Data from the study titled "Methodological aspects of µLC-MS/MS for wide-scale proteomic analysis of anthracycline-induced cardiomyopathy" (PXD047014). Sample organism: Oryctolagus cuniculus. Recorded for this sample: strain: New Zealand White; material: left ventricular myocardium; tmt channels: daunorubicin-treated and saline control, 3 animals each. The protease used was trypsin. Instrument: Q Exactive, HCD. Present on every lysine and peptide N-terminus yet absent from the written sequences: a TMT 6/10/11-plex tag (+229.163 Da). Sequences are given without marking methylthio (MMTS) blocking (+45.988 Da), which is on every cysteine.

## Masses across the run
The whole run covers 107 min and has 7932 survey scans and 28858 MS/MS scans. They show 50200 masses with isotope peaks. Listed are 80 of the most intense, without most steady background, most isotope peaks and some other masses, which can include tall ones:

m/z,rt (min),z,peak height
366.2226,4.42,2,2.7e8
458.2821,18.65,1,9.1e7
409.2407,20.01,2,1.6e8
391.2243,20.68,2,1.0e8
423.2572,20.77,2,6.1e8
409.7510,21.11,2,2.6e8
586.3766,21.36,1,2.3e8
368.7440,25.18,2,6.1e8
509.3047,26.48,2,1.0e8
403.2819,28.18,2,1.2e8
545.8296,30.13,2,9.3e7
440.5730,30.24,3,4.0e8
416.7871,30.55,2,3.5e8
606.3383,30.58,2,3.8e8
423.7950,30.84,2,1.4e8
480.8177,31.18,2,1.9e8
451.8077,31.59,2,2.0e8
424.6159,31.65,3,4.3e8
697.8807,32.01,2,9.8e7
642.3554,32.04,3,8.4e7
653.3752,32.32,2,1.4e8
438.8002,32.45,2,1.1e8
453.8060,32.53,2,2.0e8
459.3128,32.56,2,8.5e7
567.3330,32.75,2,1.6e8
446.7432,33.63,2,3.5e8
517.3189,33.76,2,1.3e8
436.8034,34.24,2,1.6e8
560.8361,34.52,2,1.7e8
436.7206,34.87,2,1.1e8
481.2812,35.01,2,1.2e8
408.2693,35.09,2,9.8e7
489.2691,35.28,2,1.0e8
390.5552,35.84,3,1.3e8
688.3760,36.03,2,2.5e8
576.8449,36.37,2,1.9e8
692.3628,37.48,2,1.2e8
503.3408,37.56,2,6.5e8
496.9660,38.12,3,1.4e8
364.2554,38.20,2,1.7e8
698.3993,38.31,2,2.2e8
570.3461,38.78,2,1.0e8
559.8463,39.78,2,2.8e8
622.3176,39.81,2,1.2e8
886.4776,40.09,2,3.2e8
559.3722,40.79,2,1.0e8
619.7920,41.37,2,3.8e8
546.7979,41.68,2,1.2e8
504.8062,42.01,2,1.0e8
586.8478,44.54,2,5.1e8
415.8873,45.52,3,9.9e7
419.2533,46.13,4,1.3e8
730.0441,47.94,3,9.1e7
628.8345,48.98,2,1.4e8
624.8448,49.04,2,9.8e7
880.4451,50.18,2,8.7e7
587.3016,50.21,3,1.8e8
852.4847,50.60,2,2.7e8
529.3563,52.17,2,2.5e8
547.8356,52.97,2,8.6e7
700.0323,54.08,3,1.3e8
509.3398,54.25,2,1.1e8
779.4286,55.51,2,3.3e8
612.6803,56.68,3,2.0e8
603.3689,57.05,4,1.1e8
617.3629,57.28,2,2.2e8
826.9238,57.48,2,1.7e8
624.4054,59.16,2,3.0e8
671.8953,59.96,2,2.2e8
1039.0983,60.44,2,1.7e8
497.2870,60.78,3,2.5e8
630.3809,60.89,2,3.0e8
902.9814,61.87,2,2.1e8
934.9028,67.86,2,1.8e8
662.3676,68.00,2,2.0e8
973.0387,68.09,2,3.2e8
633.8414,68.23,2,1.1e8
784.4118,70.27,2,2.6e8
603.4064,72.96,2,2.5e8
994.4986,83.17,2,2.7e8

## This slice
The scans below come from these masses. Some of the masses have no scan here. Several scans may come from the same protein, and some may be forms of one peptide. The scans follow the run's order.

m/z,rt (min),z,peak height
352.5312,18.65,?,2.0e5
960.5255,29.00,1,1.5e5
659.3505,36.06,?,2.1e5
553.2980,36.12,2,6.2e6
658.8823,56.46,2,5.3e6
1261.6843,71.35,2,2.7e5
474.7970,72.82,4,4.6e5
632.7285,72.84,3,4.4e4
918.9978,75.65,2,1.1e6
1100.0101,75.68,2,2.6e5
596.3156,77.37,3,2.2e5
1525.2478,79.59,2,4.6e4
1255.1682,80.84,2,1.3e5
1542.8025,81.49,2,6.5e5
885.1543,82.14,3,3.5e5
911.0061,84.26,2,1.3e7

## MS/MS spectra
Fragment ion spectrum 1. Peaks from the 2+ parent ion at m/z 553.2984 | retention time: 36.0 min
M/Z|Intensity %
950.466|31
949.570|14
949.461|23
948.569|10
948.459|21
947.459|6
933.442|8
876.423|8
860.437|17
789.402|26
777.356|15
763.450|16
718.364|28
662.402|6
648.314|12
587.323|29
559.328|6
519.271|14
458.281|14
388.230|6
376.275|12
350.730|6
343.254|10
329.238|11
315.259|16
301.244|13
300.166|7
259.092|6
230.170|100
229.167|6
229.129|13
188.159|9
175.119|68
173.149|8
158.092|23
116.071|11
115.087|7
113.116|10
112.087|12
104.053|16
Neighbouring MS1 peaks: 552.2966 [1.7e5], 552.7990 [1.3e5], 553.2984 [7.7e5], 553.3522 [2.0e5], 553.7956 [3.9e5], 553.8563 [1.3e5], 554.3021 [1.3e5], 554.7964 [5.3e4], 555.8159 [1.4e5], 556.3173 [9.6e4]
Peptide call: VEEMAAAR
Confidence: 0.99
Protein: Large ribosomal subunit protein eL20 (RPL18A, G1TTY7)
Peak assignments:
| m/z | ion |
|---|---|
| 104.053 | imm. M |
| 112.087 | imm. R-NH3 |
| 158.092 | y1-NH3+ |
| 175.119 | y1+ |
| 229.129 | y2-NH3+ |
| 230.170 | cleaved tag |
| 259.092 | internal-EE |
| 300.166 | y3-NH3+ |
| 301.244 | a1+ |
| 329.238 | b1+ |
| 388.230 | y4+ |
| 458.281 | b2+ |
| 519.271 | y5+ |
| 559.328 | a3+ |
| 587.323 | b3+ |
| 648.314 | y6+ |
| 718.364 | b4+ |
| 777.356 | y7+ |
| 789.402 | b5+ |
| 860.437 | b6+ |

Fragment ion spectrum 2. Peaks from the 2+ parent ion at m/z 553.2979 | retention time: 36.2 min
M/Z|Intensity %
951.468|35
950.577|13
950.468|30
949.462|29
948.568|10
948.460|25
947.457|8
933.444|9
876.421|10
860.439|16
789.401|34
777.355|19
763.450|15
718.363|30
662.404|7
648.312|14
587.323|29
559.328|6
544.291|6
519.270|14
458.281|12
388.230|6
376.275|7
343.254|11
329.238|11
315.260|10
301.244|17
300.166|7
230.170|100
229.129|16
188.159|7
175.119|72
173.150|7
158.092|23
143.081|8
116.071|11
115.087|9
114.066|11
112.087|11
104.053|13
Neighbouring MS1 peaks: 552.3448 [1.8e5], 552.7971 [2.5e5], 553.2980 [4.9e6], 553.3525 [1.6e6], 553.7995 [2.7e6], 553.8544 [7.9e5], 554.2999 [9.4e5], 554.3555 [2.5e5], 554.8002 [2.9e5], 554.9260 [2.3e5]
The same precursor as scan 1 and at about the same time. The peaks in common include scan 1's b4+, b5+, b6+, y1+, y4+, y5+, y6+ and y7+.
Peptide call: VEEMAAAR
Confidence: 0.99
Protein: Large ribosomal subunit protein eL20 (RPL18A, G1TTY7)
Peak assignments:
| m/z | ion |
|---|---|
| 104.053 | imm. M |
| 112.087 | imm. R-NH3 |
| 115.087 | internal-AA-CO |
| 143.081 | internal-AA |
| 158.092 | y1-NH3+ |
| 175.119 | y1+ |
| 229.129 | y2-NH3+ |
| 230.170 | cleaved tag |
| 300.166 | y3-NH3+ |
| 301.244 | a1+ |
| 329.238 | b1+ |
| 388.230 | y4+ |
| 458.281 | b2+ |
| 519.270 | y5+ |
| 544.291 | p-H2O++ |
| 559.328 | a3+ |
| 587.323 | b3+ |
| 648.312 | y6+ |
| 718.363 | b4+ |
| 777.355 | y7+ |
| 789.401 | b5+ |
| 860.439 | b6+ |

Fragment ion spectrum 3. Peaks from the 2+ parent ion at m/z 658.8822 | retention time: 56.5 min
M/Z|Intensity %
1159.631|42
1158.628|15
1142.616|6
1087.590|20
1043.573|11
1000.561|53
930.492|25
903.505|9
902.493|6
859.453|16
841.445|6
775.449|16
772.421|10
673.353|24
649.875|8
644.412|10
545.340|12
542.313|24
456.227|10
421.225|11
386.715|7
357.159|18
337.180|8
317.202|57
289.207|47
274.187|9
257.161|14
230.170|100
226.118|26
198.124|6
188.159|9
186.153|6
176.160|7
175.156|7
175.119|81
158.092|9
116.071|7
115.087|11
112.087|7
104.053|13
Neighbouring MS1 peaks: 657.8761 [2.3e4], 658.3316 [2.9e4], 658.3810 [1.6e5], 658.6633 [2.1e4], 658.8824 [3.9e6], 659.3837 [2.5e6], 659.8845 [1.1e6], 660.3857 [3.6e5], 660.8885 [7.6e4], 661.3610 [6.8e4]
Peptide call: SPQMVSAIVR
Confidence: 0.99
Protein: Catenin beta 1 (CTNNB1, A0A5F9CQS0)
Peak assignments:
| m/z | ion |
|---|---|
| 104.053 | imm. M |
| 112.087 | imm. R-NH3 |
| 158.092 | y1-NH3+ |
| 175.119 | y1+ |
| 198.124 | internal-PQ-CO |
| 226.118 | internal-PQ |
| 230.170 | cleaved tag |
| 257.161 | y2-NH3+ |
| 274.187 | y2+ |
| 289.207 | a1+ |
| 317.202 | b1+ |
| 357.159 | internal-PQM |
| 456.227 | internal-PQMV |
| 542.313 | b3+ |
| 545.340 | y5+ |
| 644.412 | y6+ |
| 649.875 | p-H2O++ |
| 673.353 | b4+ |
| 772.421 | b5+ |
| 775.449 | y7+ |
| 841.445 | b6-H2O+ |
| 859.453 | b6+ |
| 902.493 | a7+ |
| 903.505 | y8+ |
| 930.492 | b7+ |
| 1000.561 | y9+ |
| 1043.573 | b8+ |

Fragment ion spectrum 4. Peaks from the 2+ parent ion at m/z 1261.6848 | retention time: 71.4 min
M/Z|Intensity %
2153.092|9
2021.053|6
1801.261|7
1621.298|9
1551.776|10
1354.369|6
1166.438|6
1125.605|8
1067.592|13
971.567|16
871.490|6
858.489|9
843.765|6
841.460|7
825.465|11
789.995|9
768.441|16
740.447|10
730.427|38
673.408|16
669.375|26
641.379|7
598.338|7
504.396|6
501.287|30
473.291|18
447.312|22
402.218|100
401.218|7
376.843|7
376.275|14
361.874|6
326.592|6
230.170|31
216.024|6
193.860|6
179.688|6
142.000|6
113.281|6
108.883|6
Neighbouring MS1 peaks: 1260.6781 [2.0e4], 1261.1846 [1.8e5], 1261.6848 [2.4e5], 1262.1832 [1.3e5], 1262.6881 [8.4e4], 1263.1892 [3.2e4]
Peptide call: GDVPAVGLEGPDVDLQGPEAK as its M+1 isotope
Confidence: 0.99
Protein: AHNAK nucleoprotein (A0A5F9CJ13)
Peak assignments:
| m/z | ion |
|---|---|
| 230.170 | cleaved tag |
| 376.275 | y1+ |
| 402.218 | b2+ |
| 447.312 | y2+ |
| 473.291 | a3+ |
| 501.287 | b3+ |
| 598.338 | b4+ |
| 641.379 | a5+ |
| 669.375 | b5+ |
| 673.408 | y4+ |
| 730.427 | y5+ |
| 740.447 | a6+ |
| 768.441 | b6+ |
| 825.465 | b7+ |
| 841.460 | y6-NH3+ |
| 858.489 | y6+ |
| 971.567 | y7+ |
| 1067.592 | b9+ |

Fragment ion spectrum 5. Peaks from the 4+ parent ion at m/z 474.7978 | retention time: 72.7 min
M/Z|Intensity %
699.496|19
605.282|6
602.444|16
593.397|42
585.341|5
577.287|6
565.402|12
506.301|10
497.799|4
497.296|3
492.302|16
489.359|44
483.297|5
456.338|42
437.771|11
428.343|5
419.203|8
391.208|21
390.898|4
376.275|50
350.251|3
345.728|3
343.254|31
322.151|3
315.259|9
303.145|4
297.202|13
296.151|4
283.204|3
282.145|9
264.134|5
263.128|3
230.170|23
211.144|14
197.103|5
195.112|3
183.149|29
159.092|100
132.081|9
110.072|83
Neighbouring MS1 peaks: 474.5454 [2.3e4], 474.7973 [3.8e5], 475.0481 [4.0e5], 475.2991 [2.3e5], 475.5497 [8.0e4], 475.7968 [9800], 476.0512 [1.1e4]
Peptide call: LLHPPSHWPLIK
Confidence: 0.99
Protein: Catenin beta 1 (CTNNB1, A0A5F9CQS0)
Peak assignments:
| m/z | ion |
|---|---|
| 110.072 | imm. H |
| 159.092 | imm. W |
| 183.149 | internal-PL-CO |
| 195.112 | internal-PP |
| 211.144 | internal-PL |
| 230.170 | cleaved tag |
| 264.134 | internal-PPS-H2O |
| 282.145 | internal-PPS |
| 297.202 | b3++ |
| 315.259 | a1+ |
| 322.151 | internal-PSH |
| 343.254 | b1+ |
| 345.728 | b4++ |
| 350.251 | y4++ |
| 376.275 | y1+ |
| 419.203 | internal-HPPS |
| 428.343 | a2+ |
| 437.771 | b6++ |
| 456.338 | b2+ |
| 489.359 | y2+ |
| 497.296 | b7-H2O++ |
| 497.799 | b7-H2O++ iso1 |
| 506.301 | b7++ |
| 565.402 | a3+ |
| 593.397 | b3+ |
| 602.444 | y3+ |
| 605.282 | internal-PPSHW |
| 699.496 | y4+ |

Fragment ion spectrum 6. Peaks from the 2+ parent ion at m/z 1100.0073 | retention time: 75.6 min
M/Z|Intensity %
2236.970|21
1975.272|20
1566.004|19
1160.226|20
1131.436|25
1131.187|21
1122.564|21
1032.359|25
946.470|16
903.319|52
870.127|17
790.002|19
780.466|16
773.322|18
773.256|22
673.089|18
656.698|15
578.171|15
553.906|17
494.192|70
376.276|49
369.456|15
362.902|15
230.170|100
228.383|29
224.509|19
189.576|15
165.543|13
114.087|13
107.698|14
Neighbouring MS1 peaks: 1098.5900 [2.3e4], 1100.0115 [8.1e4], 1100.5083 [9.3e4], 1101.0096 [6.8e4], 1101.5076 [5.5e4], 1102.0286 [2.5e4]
Peptide call: CDYMDEVTYGELEK
Confidence: 0.90
Protein: Heterogeneous nuclear ribonucleoprotein U-like protein 2 (HNRNPUL2, G1SXA5)
Peak assignments:
| m/z | ion |
|---|---|
| 230.170 | cleaved tag |
| 376.276 | y1+ |
| 494.192 | b2+ |
| 903.319 | b5+ |
| 1032.359 | b6+ |
| 1131.436 | b7+ |

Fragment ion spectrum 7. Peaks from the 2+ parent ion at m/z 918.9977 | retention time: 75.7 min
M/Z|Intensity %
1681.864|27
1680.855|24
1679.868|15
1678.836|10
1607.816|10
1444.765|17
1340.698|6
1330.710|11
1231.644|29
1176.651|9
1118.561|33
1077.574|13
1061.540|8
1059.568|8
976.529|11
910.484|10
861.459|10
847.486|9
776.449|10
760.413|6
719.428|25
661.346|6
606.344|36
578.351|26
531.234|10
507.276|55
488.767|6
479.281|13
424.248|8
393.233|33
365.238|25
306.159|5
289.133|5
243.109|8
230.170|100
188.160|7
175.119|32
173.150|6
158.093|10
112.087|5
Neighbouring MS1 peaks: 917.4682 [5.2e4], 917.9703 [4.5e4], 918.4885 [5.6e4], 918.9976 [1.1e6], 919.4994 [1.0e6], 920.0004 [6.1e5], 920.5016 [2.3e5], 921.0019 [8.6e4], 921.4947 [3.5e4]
Peptide call: YNVLGAETVLNQMR
Confidence: 0.99
Protein: Heterogeneous nuclear ribonucleoprotein U-like protein 2 (HNRNPUL2, G1SXA5)
Peak assignments:
| m/z | ion |
|---|---|
| 112.087 | imm. R-NH3 |
| 158.093 | y1-NH3+ |
| 175.119 | y1+ |
| 230.170 | cleaved tag |
| 243.109 | internal-NQ |
| 289.133 | y2-NH3+ |
| 306.159 | y2+ |
| 365.238 | a1+ |
| 393.233 | b1+ |
| 479.281 | a2+ |
| 507.276 | b2+ |
| 531.234 | y4-NH3+ |
| 578.351 | a3+ |
| 606.344 | b3+ |
| 661.346 | y5+ |
| 719.428 | b4+ |
| 760.413 | y6+ |
| 776.449 | b5+ |
| 847.486 | b6+ |
| 861.459 | y7+ |
| 910.484 | p-NH3++ |
| 976.529 | b7+ |
| 1059.568 | b8-H2O+ |
| 1061.540 | y9+ |
| 1077.574 | b8+ |
| 1118.561 | y10+ |
| 1176.651 | b9+ |
| 1231.644 | y11+ |
| 1330.710 | y12+ |
| 1444.765 | y13+ |

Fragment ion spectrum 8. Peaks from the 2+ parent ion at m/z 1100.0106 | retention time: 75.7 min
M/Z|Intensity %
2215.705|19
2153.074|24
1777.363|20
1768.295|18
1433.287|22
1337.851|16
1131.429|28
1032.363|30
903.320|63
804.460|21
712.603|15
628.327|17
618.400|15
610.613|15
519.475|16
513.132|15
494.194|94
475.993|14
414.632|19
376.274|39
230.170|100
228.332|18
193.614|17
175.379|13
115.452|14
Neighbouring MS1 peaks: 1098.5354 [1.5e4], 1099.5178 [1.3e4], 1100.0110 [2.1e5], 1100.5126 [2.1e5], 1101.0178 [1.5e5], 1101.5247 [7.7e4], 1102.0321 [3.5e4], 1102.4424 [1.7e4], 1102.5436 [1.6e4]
The same precursor as scan 6 and at about the same time. Shared peaks include scan 6's b2+, b5+, b6+, b7+ and y1+.
Peptide call: CDYMDEVTYGELEK
Confidence: 0.99
Protein: Heterogeneous nuclear ribonucleoprotein U-like protein 2 (HNRNPUL2, G1SXA5)
Peak assignments:
| m/z | ion |
|---|---|
| 230.170 | cleaved tag |
| 376.274 | y1+ |
| 494.194 | b2+ |
| 618.400 | y3+ |
| 804.460 | y5+ |
| 903.320 | b5+ |
| 1032.363 | b6+ |
| 1131.429 | b7+ |

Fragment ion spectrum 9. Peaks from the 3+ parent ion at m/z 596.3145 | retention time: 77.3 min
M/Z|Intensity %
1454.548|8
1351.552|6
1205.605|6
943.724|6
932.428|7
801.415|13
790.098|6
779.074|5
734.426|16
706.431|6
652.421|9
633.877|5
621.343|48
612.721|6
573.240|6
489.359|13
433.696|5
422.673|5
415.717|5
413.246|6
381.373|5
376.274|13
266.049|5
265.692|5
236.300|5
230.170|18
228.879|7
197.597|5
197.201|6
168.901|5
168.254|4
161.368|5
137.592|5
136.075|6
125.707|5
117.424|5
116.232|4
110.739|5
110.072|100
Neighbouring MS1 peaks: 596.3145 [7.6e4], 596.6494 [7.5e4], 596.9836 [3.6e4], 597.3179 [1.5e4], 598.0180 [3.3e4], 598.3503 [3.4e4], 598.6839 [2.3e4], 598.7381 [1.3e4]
Peptide call: YLDLHDCYLK
Confidence: 0.99
Protein: Splicing factor 3a subunit 3 (SF3A3, G1SNV4)
Peak assignments:
| m/z | ion |
|---|---|
| 110.072 | imm. H |
| 136.075 | imm. Y |
| 230.170 | cleaved tag |
| 376.274 | y1+ |
| 489.359 | y2+ |
| 621.343 | b3+ |
| 652.421 | y3+ |
| 706.431 | a4+ |
| 734.426 | b4+ |
| 801.415 | y4+ |

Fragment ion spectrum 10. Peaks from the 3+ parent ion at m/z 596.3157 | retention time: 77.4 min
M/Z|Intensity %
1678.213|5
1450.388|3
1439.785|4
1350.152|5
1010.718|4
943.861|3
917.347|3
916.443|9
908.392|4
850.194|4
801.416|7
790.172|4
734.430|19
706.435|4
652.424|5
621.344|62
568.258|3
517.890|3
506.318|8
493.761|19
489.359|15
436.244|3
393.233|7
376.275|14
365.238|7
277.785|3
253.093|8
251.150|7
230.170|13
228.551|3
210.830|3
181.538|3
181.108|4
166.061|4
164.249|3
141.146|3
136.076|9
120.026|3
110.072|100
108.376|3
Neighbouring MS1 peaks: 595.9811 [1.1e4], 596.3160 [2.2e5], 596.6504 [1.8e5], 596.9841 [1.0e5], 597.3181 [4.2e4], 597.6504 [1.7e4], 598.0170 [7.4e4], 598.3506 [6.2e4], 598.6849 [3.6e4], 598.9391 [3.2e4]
The same precursor as scan 9 and at about the same time. The peaks in common include scan 9's b3+, b4+, y1+, y2+, y3+ and y4+.
Peptide call: YLDLHDCYLK
Confidence: 0.99
Protein: Splicing factor 3a subunit 3 (SF3A3, G1SNV4)
Peak assignments:
| m/z | ion |
|---|---|
| 110.072 | imm. H |
| 136.076 | imm. Y |
| 230.170 | cleaved tag |
| 251.150 | internal-LH |
| 253.093 | internal-HD |
| 365.238 | a1+ |
| 376.275 | y1+ |
| 393.233 | b1+ |
| 436.244 | b5++ |
| 489.359 | y2+ |
| 493.761 | b6++ |
| 506.318 | b2+ |
| 568.258 | b7++ |
| 621.344 | b3+ |
| 652.424 | y3+ |
| 706.435 | a4+ |
| 734.430 | b4+ |
| 801.416 | y4+ |
| 916.443 | y5+ |

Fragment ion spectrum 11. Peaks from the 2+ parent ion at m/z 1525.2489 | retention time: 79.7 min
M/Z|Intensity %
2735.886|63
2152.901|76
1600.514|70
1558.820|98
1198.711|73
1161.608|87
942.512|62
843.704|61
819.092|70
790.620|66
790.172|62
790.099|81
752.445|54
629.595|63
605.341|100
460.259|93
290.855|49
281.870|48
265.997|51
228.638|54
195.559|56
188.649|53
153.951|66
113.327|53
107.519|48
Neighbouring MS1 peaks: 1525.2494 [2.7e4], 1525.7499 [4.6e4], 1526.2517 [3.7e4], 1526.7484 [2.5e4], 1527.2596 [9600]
Peptide call: TEPM(ox)AWNETADLGLDIGAQGEPLGYR
Confidence: 0.60
Protein: Catenin beta 1 (CTNNB1, A0A5F9CQS0), if the peptide is right
Peak assignments:
| m/z | ion |
|---|---|
| 460.259 | b2+ |
| 605.341 | y5+ |
| 1558.820 | y15+ |

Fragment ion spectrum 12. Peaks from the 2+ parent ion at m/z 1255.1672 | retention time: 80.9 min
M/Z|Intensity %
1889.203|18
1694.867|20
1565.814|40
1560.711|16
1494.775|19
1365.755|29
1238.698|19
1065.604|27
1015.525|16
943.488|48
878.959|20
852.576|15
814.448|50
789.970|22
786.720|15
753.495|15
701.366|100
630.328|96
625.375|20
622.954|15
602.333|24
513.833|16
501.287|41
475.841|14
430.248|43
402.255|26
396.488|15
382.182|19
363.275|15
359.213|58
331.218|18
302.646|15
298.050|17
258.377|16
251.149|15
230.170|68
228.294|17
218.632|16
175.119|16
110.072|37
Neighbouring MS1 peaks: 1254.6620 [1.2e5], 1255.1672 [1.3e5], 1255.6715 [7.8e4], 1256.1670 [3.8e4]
Peptide call: EAAEAIEAEGATAPLTELLHSR as its M+1 isotope
Confidence: 0.99
Protein: Catenin beta 1 (CTNNB1, A0A5F9CQS0)
Peak assignments:
| m/z | ion |
|---|---|
| 110.072 | imm. H |
| 175.119 | y1+ |
| 230.170 | cleaved tag |
| 251.149 | internal-LH |
| 331.218 | a1+ |
| 359.213 | b1+ |
| 382.182 | y3-NH3+ |
| 402.255 | a2+ |
| 430.248 | b2+ |
| 501.287 | b3+ |
| 602.333 | a4+ |
| 625.375 | y5+ |
| 630.328 | b4+ |
| 701.366 | b5+ |
| 814.448 | b6+ |
| 943.488 | b7+ |
| 1065.604 | y9+ |
| 1365.755 | y13+ |
| 1494.775 | y14+ |
| 1565.814 | y15+ |
| 1694.867 | y16+ |

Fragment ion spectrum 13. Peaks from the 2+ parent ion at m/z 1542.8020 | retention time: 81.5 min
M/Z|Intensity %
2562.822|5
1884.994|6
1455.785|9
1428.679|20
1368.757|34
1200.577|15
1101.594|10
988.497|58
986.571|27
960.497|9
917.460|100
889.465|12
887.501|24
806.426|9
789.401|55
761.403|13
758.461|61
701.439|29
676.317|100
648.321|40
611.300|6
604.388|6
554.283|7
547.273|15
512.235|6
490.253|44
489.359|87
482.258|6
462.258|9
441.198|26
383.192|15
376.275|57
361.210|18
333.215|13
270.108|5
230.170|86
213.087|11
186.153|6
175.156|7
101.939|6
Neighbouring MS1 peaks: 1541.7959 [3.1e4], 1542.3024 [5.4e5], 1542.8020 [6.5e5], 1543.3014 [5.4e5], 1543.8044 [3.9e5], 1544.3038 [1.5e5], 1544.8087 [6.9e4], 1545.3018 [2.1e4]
Peptide call: MEGEIQAPDLDISSPGIDVEGPDIK as its M+1 isotope
Confidence: 0.99
Protein: AHNAK nucleoprotein (A0A5F9CJ13)
Peak assignments:
| m/z | ion |
|---|---|
| 213.087 | internal-PD |
| 230.170 | cleaved tag |
| 270.108 | internal-GPD |
| 333.215 | a1+ |
| 361.210 | b1+ |
| 376.275 | y1+ |
| 383.192 | internal-PGID |
| 441.198 | internal-PDLD |
| 462.258 | a2+ |
| 482.258 | internal-PGIDV |
| 489.359 | y2+ |
| 490.253 | b2+ |
| 547.273 | b3+ |
| 554.283 | internal-PDLDI |
| 604.388 | y3+ |
| 611.300 | internal-PGIDVE |
| 648.321 | a4+ |
| 676.317 | b4+ |
| 701.439 | y4+ |
| 758.461 | y5+ |
| 761.403 | a5+ |
| 789.401 | b5+ |
| 887.501 | y6+ |
| 889.465 | a6+ |
| 917.460 | b6+ |
| 960.497 | a7+ |
| 986.571 | y7+ |
| 988.497 | b7+ |
| 1101.594 | y8+ |
| 1200.577 | b9+ |
| 1368.757 | y11+ |
| 1428.679 | b11+ |
| 1455.785 | y12+ |

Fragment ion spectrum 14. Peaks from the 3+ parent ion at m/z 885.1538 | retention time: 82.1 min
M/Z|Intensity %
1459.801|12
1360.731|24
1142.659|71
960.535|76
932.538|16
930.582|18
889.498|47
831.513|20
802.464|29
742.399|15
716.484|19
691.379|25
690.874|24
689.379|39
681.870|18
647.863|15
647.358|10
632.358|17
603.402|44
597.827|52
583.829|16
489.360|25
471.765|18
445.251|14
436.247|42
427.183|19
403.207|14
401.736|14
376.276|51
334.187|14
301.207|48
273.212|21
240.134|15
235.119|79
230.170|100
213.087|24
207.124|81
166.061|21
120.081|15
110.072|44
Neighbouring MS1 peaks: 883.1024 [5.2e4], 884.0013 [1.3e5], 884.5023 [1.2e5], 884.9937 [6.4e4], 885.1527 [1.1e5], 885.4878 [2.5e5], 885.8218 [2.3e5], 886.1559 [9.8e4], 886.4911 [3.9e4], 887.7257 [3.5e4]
Peptide call: APSFGISAPHVSMPDVDINLK
Confidence: 0.99
Protein: AHNAK nucleoprotein (A0A5F9CJ13)
Peak assignments:
| m/z | ion |
|---|---|
| 110.072 | imm. H |
| 120.081 | imm. F |
| 207.124 | internal-PH-CO |
| 213.087 | internal-PD |
| 230.170 | cleaved tag |
| 235.119 | internal-PH |
| 273.212 | a1+ |
| 301.207 | b1+ |
| 334.187 | internal-PHV |
| 376.276 | y1+ |
| 427.183 | internal-PDVD |
| 489.360 | y2+ |
| 597.827 | b10++ |
| 603.402 | y3+ |
| 632.358 | b4+ |
| 647.358 | b11++ |
| 647.863 | b11++ iso1 |
| 681.870 | b12-H2O++ |
| 689.379 | b5+ |
| 690.874 | b12++ |
| 691.379 | b12++ iso1 |
| 716.484 | y4+ |
| 802.464 | b6+ |
| 831.513 | y5+ |
| 889.498 | b7+ |
| 930.582 | y6+ |
| 932.538 | a8+ |
| 960.535 | b8+ |
| 1142.659 | y8+ |
| 1360.731 | y10+ |
| 1459.801 | y11+ |

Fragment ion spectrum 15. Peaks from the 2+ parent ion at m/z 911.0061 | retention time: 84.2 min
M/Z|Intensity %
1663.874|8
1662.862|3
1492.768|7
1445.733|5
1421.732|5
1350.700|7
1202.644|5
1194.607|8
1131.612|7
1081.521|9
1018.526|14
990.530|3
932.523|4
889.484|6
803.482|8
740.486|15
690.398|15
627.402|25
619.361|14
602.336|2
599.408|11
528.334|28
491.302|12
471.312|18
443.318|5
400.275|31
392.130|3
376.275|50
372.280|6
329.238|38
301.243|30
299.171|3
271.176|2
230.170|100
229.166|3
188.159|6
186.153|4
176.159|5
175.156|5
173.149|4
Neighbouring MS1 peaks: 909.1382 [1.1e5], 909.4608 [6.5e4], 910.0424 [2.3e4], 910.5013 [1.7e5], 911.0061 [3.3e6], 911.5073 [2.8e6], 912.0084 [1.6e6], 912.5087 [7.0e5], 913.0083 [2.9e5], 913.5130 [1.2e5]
Peptide call: VAAGVLCELAQDK
Confidence: 0.99
Protein: Catenin beta 1 (CTNNB1, A0A5F9CQS0)
Peak assignments:
| m/z | ion |
|---|---|
| 230.170 | cleaved tag |
| 299.171 | internal-AAGV |
| 301.243 | a1+ |
| 329.238 | b1+ |
| 372.280 | a2+ |
| 376.275 | y1+ |
| 392.130 | internal-LCE |
| 400.275 | b2+ |
| 443.318 | a3+ |
| 471.312 | b3+ |
| 491.302 | y2+ |
| 528.334 | b4+ |
| 599.408 | a5+ |
| 602.336 | y3-NH3+ |
| 619.361 | y3+ |
| 627.402 | b5+ |
| 690.398 | y4+ |
| 740.486 | b6+ |
| 803.482 | y5+ |
| 889.484 | b7+ |
| 932.523 | y6+ |
| 990.530 | a8+ |
| 1018.526 | b8+ |
| 1081.521 | y7+ |
| 1131.612 | b9+ |
| 1194.607 | y8+ |
| 1202.644 | b10+ |
| 1350.700 | y10+ |
| 1421.732 | y11+ |
| 1445.733 | b12+ |
| 1492.768 | y12+ |

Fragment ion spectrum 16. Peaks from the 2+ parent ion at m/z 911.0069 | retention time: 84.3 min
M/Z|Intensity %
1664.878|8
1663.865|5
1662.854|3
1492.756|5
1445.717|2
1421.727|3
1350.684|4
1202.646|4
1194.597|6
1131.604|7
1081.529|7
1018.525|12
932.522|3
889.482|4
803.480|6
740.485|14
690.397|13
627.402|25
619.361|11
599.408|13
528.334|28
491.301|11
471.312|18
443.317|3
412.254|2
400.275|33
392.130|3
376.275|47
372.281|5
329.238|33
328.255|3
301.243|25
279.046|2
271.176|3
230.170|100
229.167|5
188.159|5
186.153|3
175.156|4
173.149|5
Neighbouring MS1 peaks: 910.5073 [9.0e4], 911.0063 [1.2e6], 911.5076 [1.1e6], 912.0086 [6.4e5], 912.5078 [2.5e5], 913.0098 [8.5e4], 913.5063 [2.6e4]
Same precursor as scan 15 and at about the same time. The peaks in common include that scan's y4+, y5+, y6+, y7+, y8+, y10+, y11+ and y12+.
Peptide call: VAAGVLCELAQDK
Confidence: 0.99
Protein: Catenin beta 1 (CTNNB1, A0A5F9CQS0)
Peak assignments:
| m/z | ion |
|---|---|
| 230.170 | cleaved tag |
| 279.046 | internal-CE |
| 301.243 | a1+ |
| 329.238 | b1+ |
| 372.281 | a2+ |
| 376.275 | y1+ |
| 392.130 | internal-LCE |
| 400.275 | b2+ |
| 443.317 | a3+ |
| 471.312 | b3+ |
| 491.301 | y2+ |
| 528.334 | b4+ |
| 599.408 | a5+ |
| 619.361 | y3+ |
| 627.402 | b5+ |
| 690.397 | y4+ |
| 740.485 | b6+ |
| 803.480 | y5+ |
| 889.482 | b7+ |
| 932.522 | y6+ |
| 1018.525 | b8+ |
| 1081.529 | y7+ |
| 1131.604 | b9+ |
| 1194.597 | y8+ |
| 1202.646 | b10+ |
| 1350.684 | y10+ |
| 1421.727 | y11+ |
| 1492.756 | y12+ |

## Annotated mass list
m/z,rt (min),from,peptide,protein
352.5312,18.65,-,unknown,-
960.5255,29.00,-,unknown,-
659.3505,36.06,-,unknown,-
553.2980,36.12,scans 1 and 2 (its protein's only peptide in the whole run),VEEMAAAR,RPL18A (rests on one peptide)
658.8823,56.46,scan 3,SPQMVSAIVR,CTNNB1
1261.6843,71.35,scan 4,GDVPAVGLEGPDVDLQGPEAK as its M+1 isotope,AHNAK nucleoprotein (A0A5F9CJ13)
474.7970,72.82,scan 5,LLHPPSHWPLIK,CTNNB1
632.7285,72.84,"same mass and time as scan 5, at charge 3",LLHPPSHWPLIK,CTNNB1
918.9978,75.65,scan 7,YNVLGAETVLNQMR,HNRNPUL2
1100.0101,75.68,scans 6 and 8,CDYMDEVTYGELEK,HNRNPUL2
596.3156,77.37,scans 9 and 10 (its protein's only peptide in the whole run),YLDLHDCYLK,SF3A3 (rests on one peptide)
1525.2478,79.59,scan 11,TEPM(ox)AWNETADLGLDIGAQGEPLGYR (uncertain),"CTNNB1, if the peptide is right"
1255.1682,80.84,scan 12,EAAEAIEAEGATAPLTELLHSR as its M+1 isotope,CTNNB1
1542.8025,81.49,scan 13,MEGEIQAPDLDISSPGIDVEGPDIK as its M+1 isotope,AHNAK nucleoprotein (A0A5F9CJ13)
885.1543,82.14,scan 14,APSFGISAPHVSMPDVDINLK,AHNAK nucleoprotein (A0A5F9CJ13)
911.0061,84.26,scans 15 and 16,VAAGVLCELAQDK,CTNNB1

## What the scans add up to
- Scans 3, 5, 12, 15 and 16: 4 peptides of Catenin beta 1 (CTNNB1, A0A5F9CQS0). These scans cover residues 191-200, 497-508 and 613-647 of its 720 residues. Scan 11 may belong here too.
- Scans 4, 13 and 14: 3 peptides of AHNAK nucleoprotein (A0A5F9CJ13). These scans cover residues 410-434, 481-501 and 507-527 of its 1128 residues.
- Scans 6, 7 and 8: 2 peptides of Heterogeneous nuclear ribonucleoprotein U-like protein 2 (HNRNPUL2, G1SXA5). These scans cover residues 499-512 and 620-633 of its 765 residues.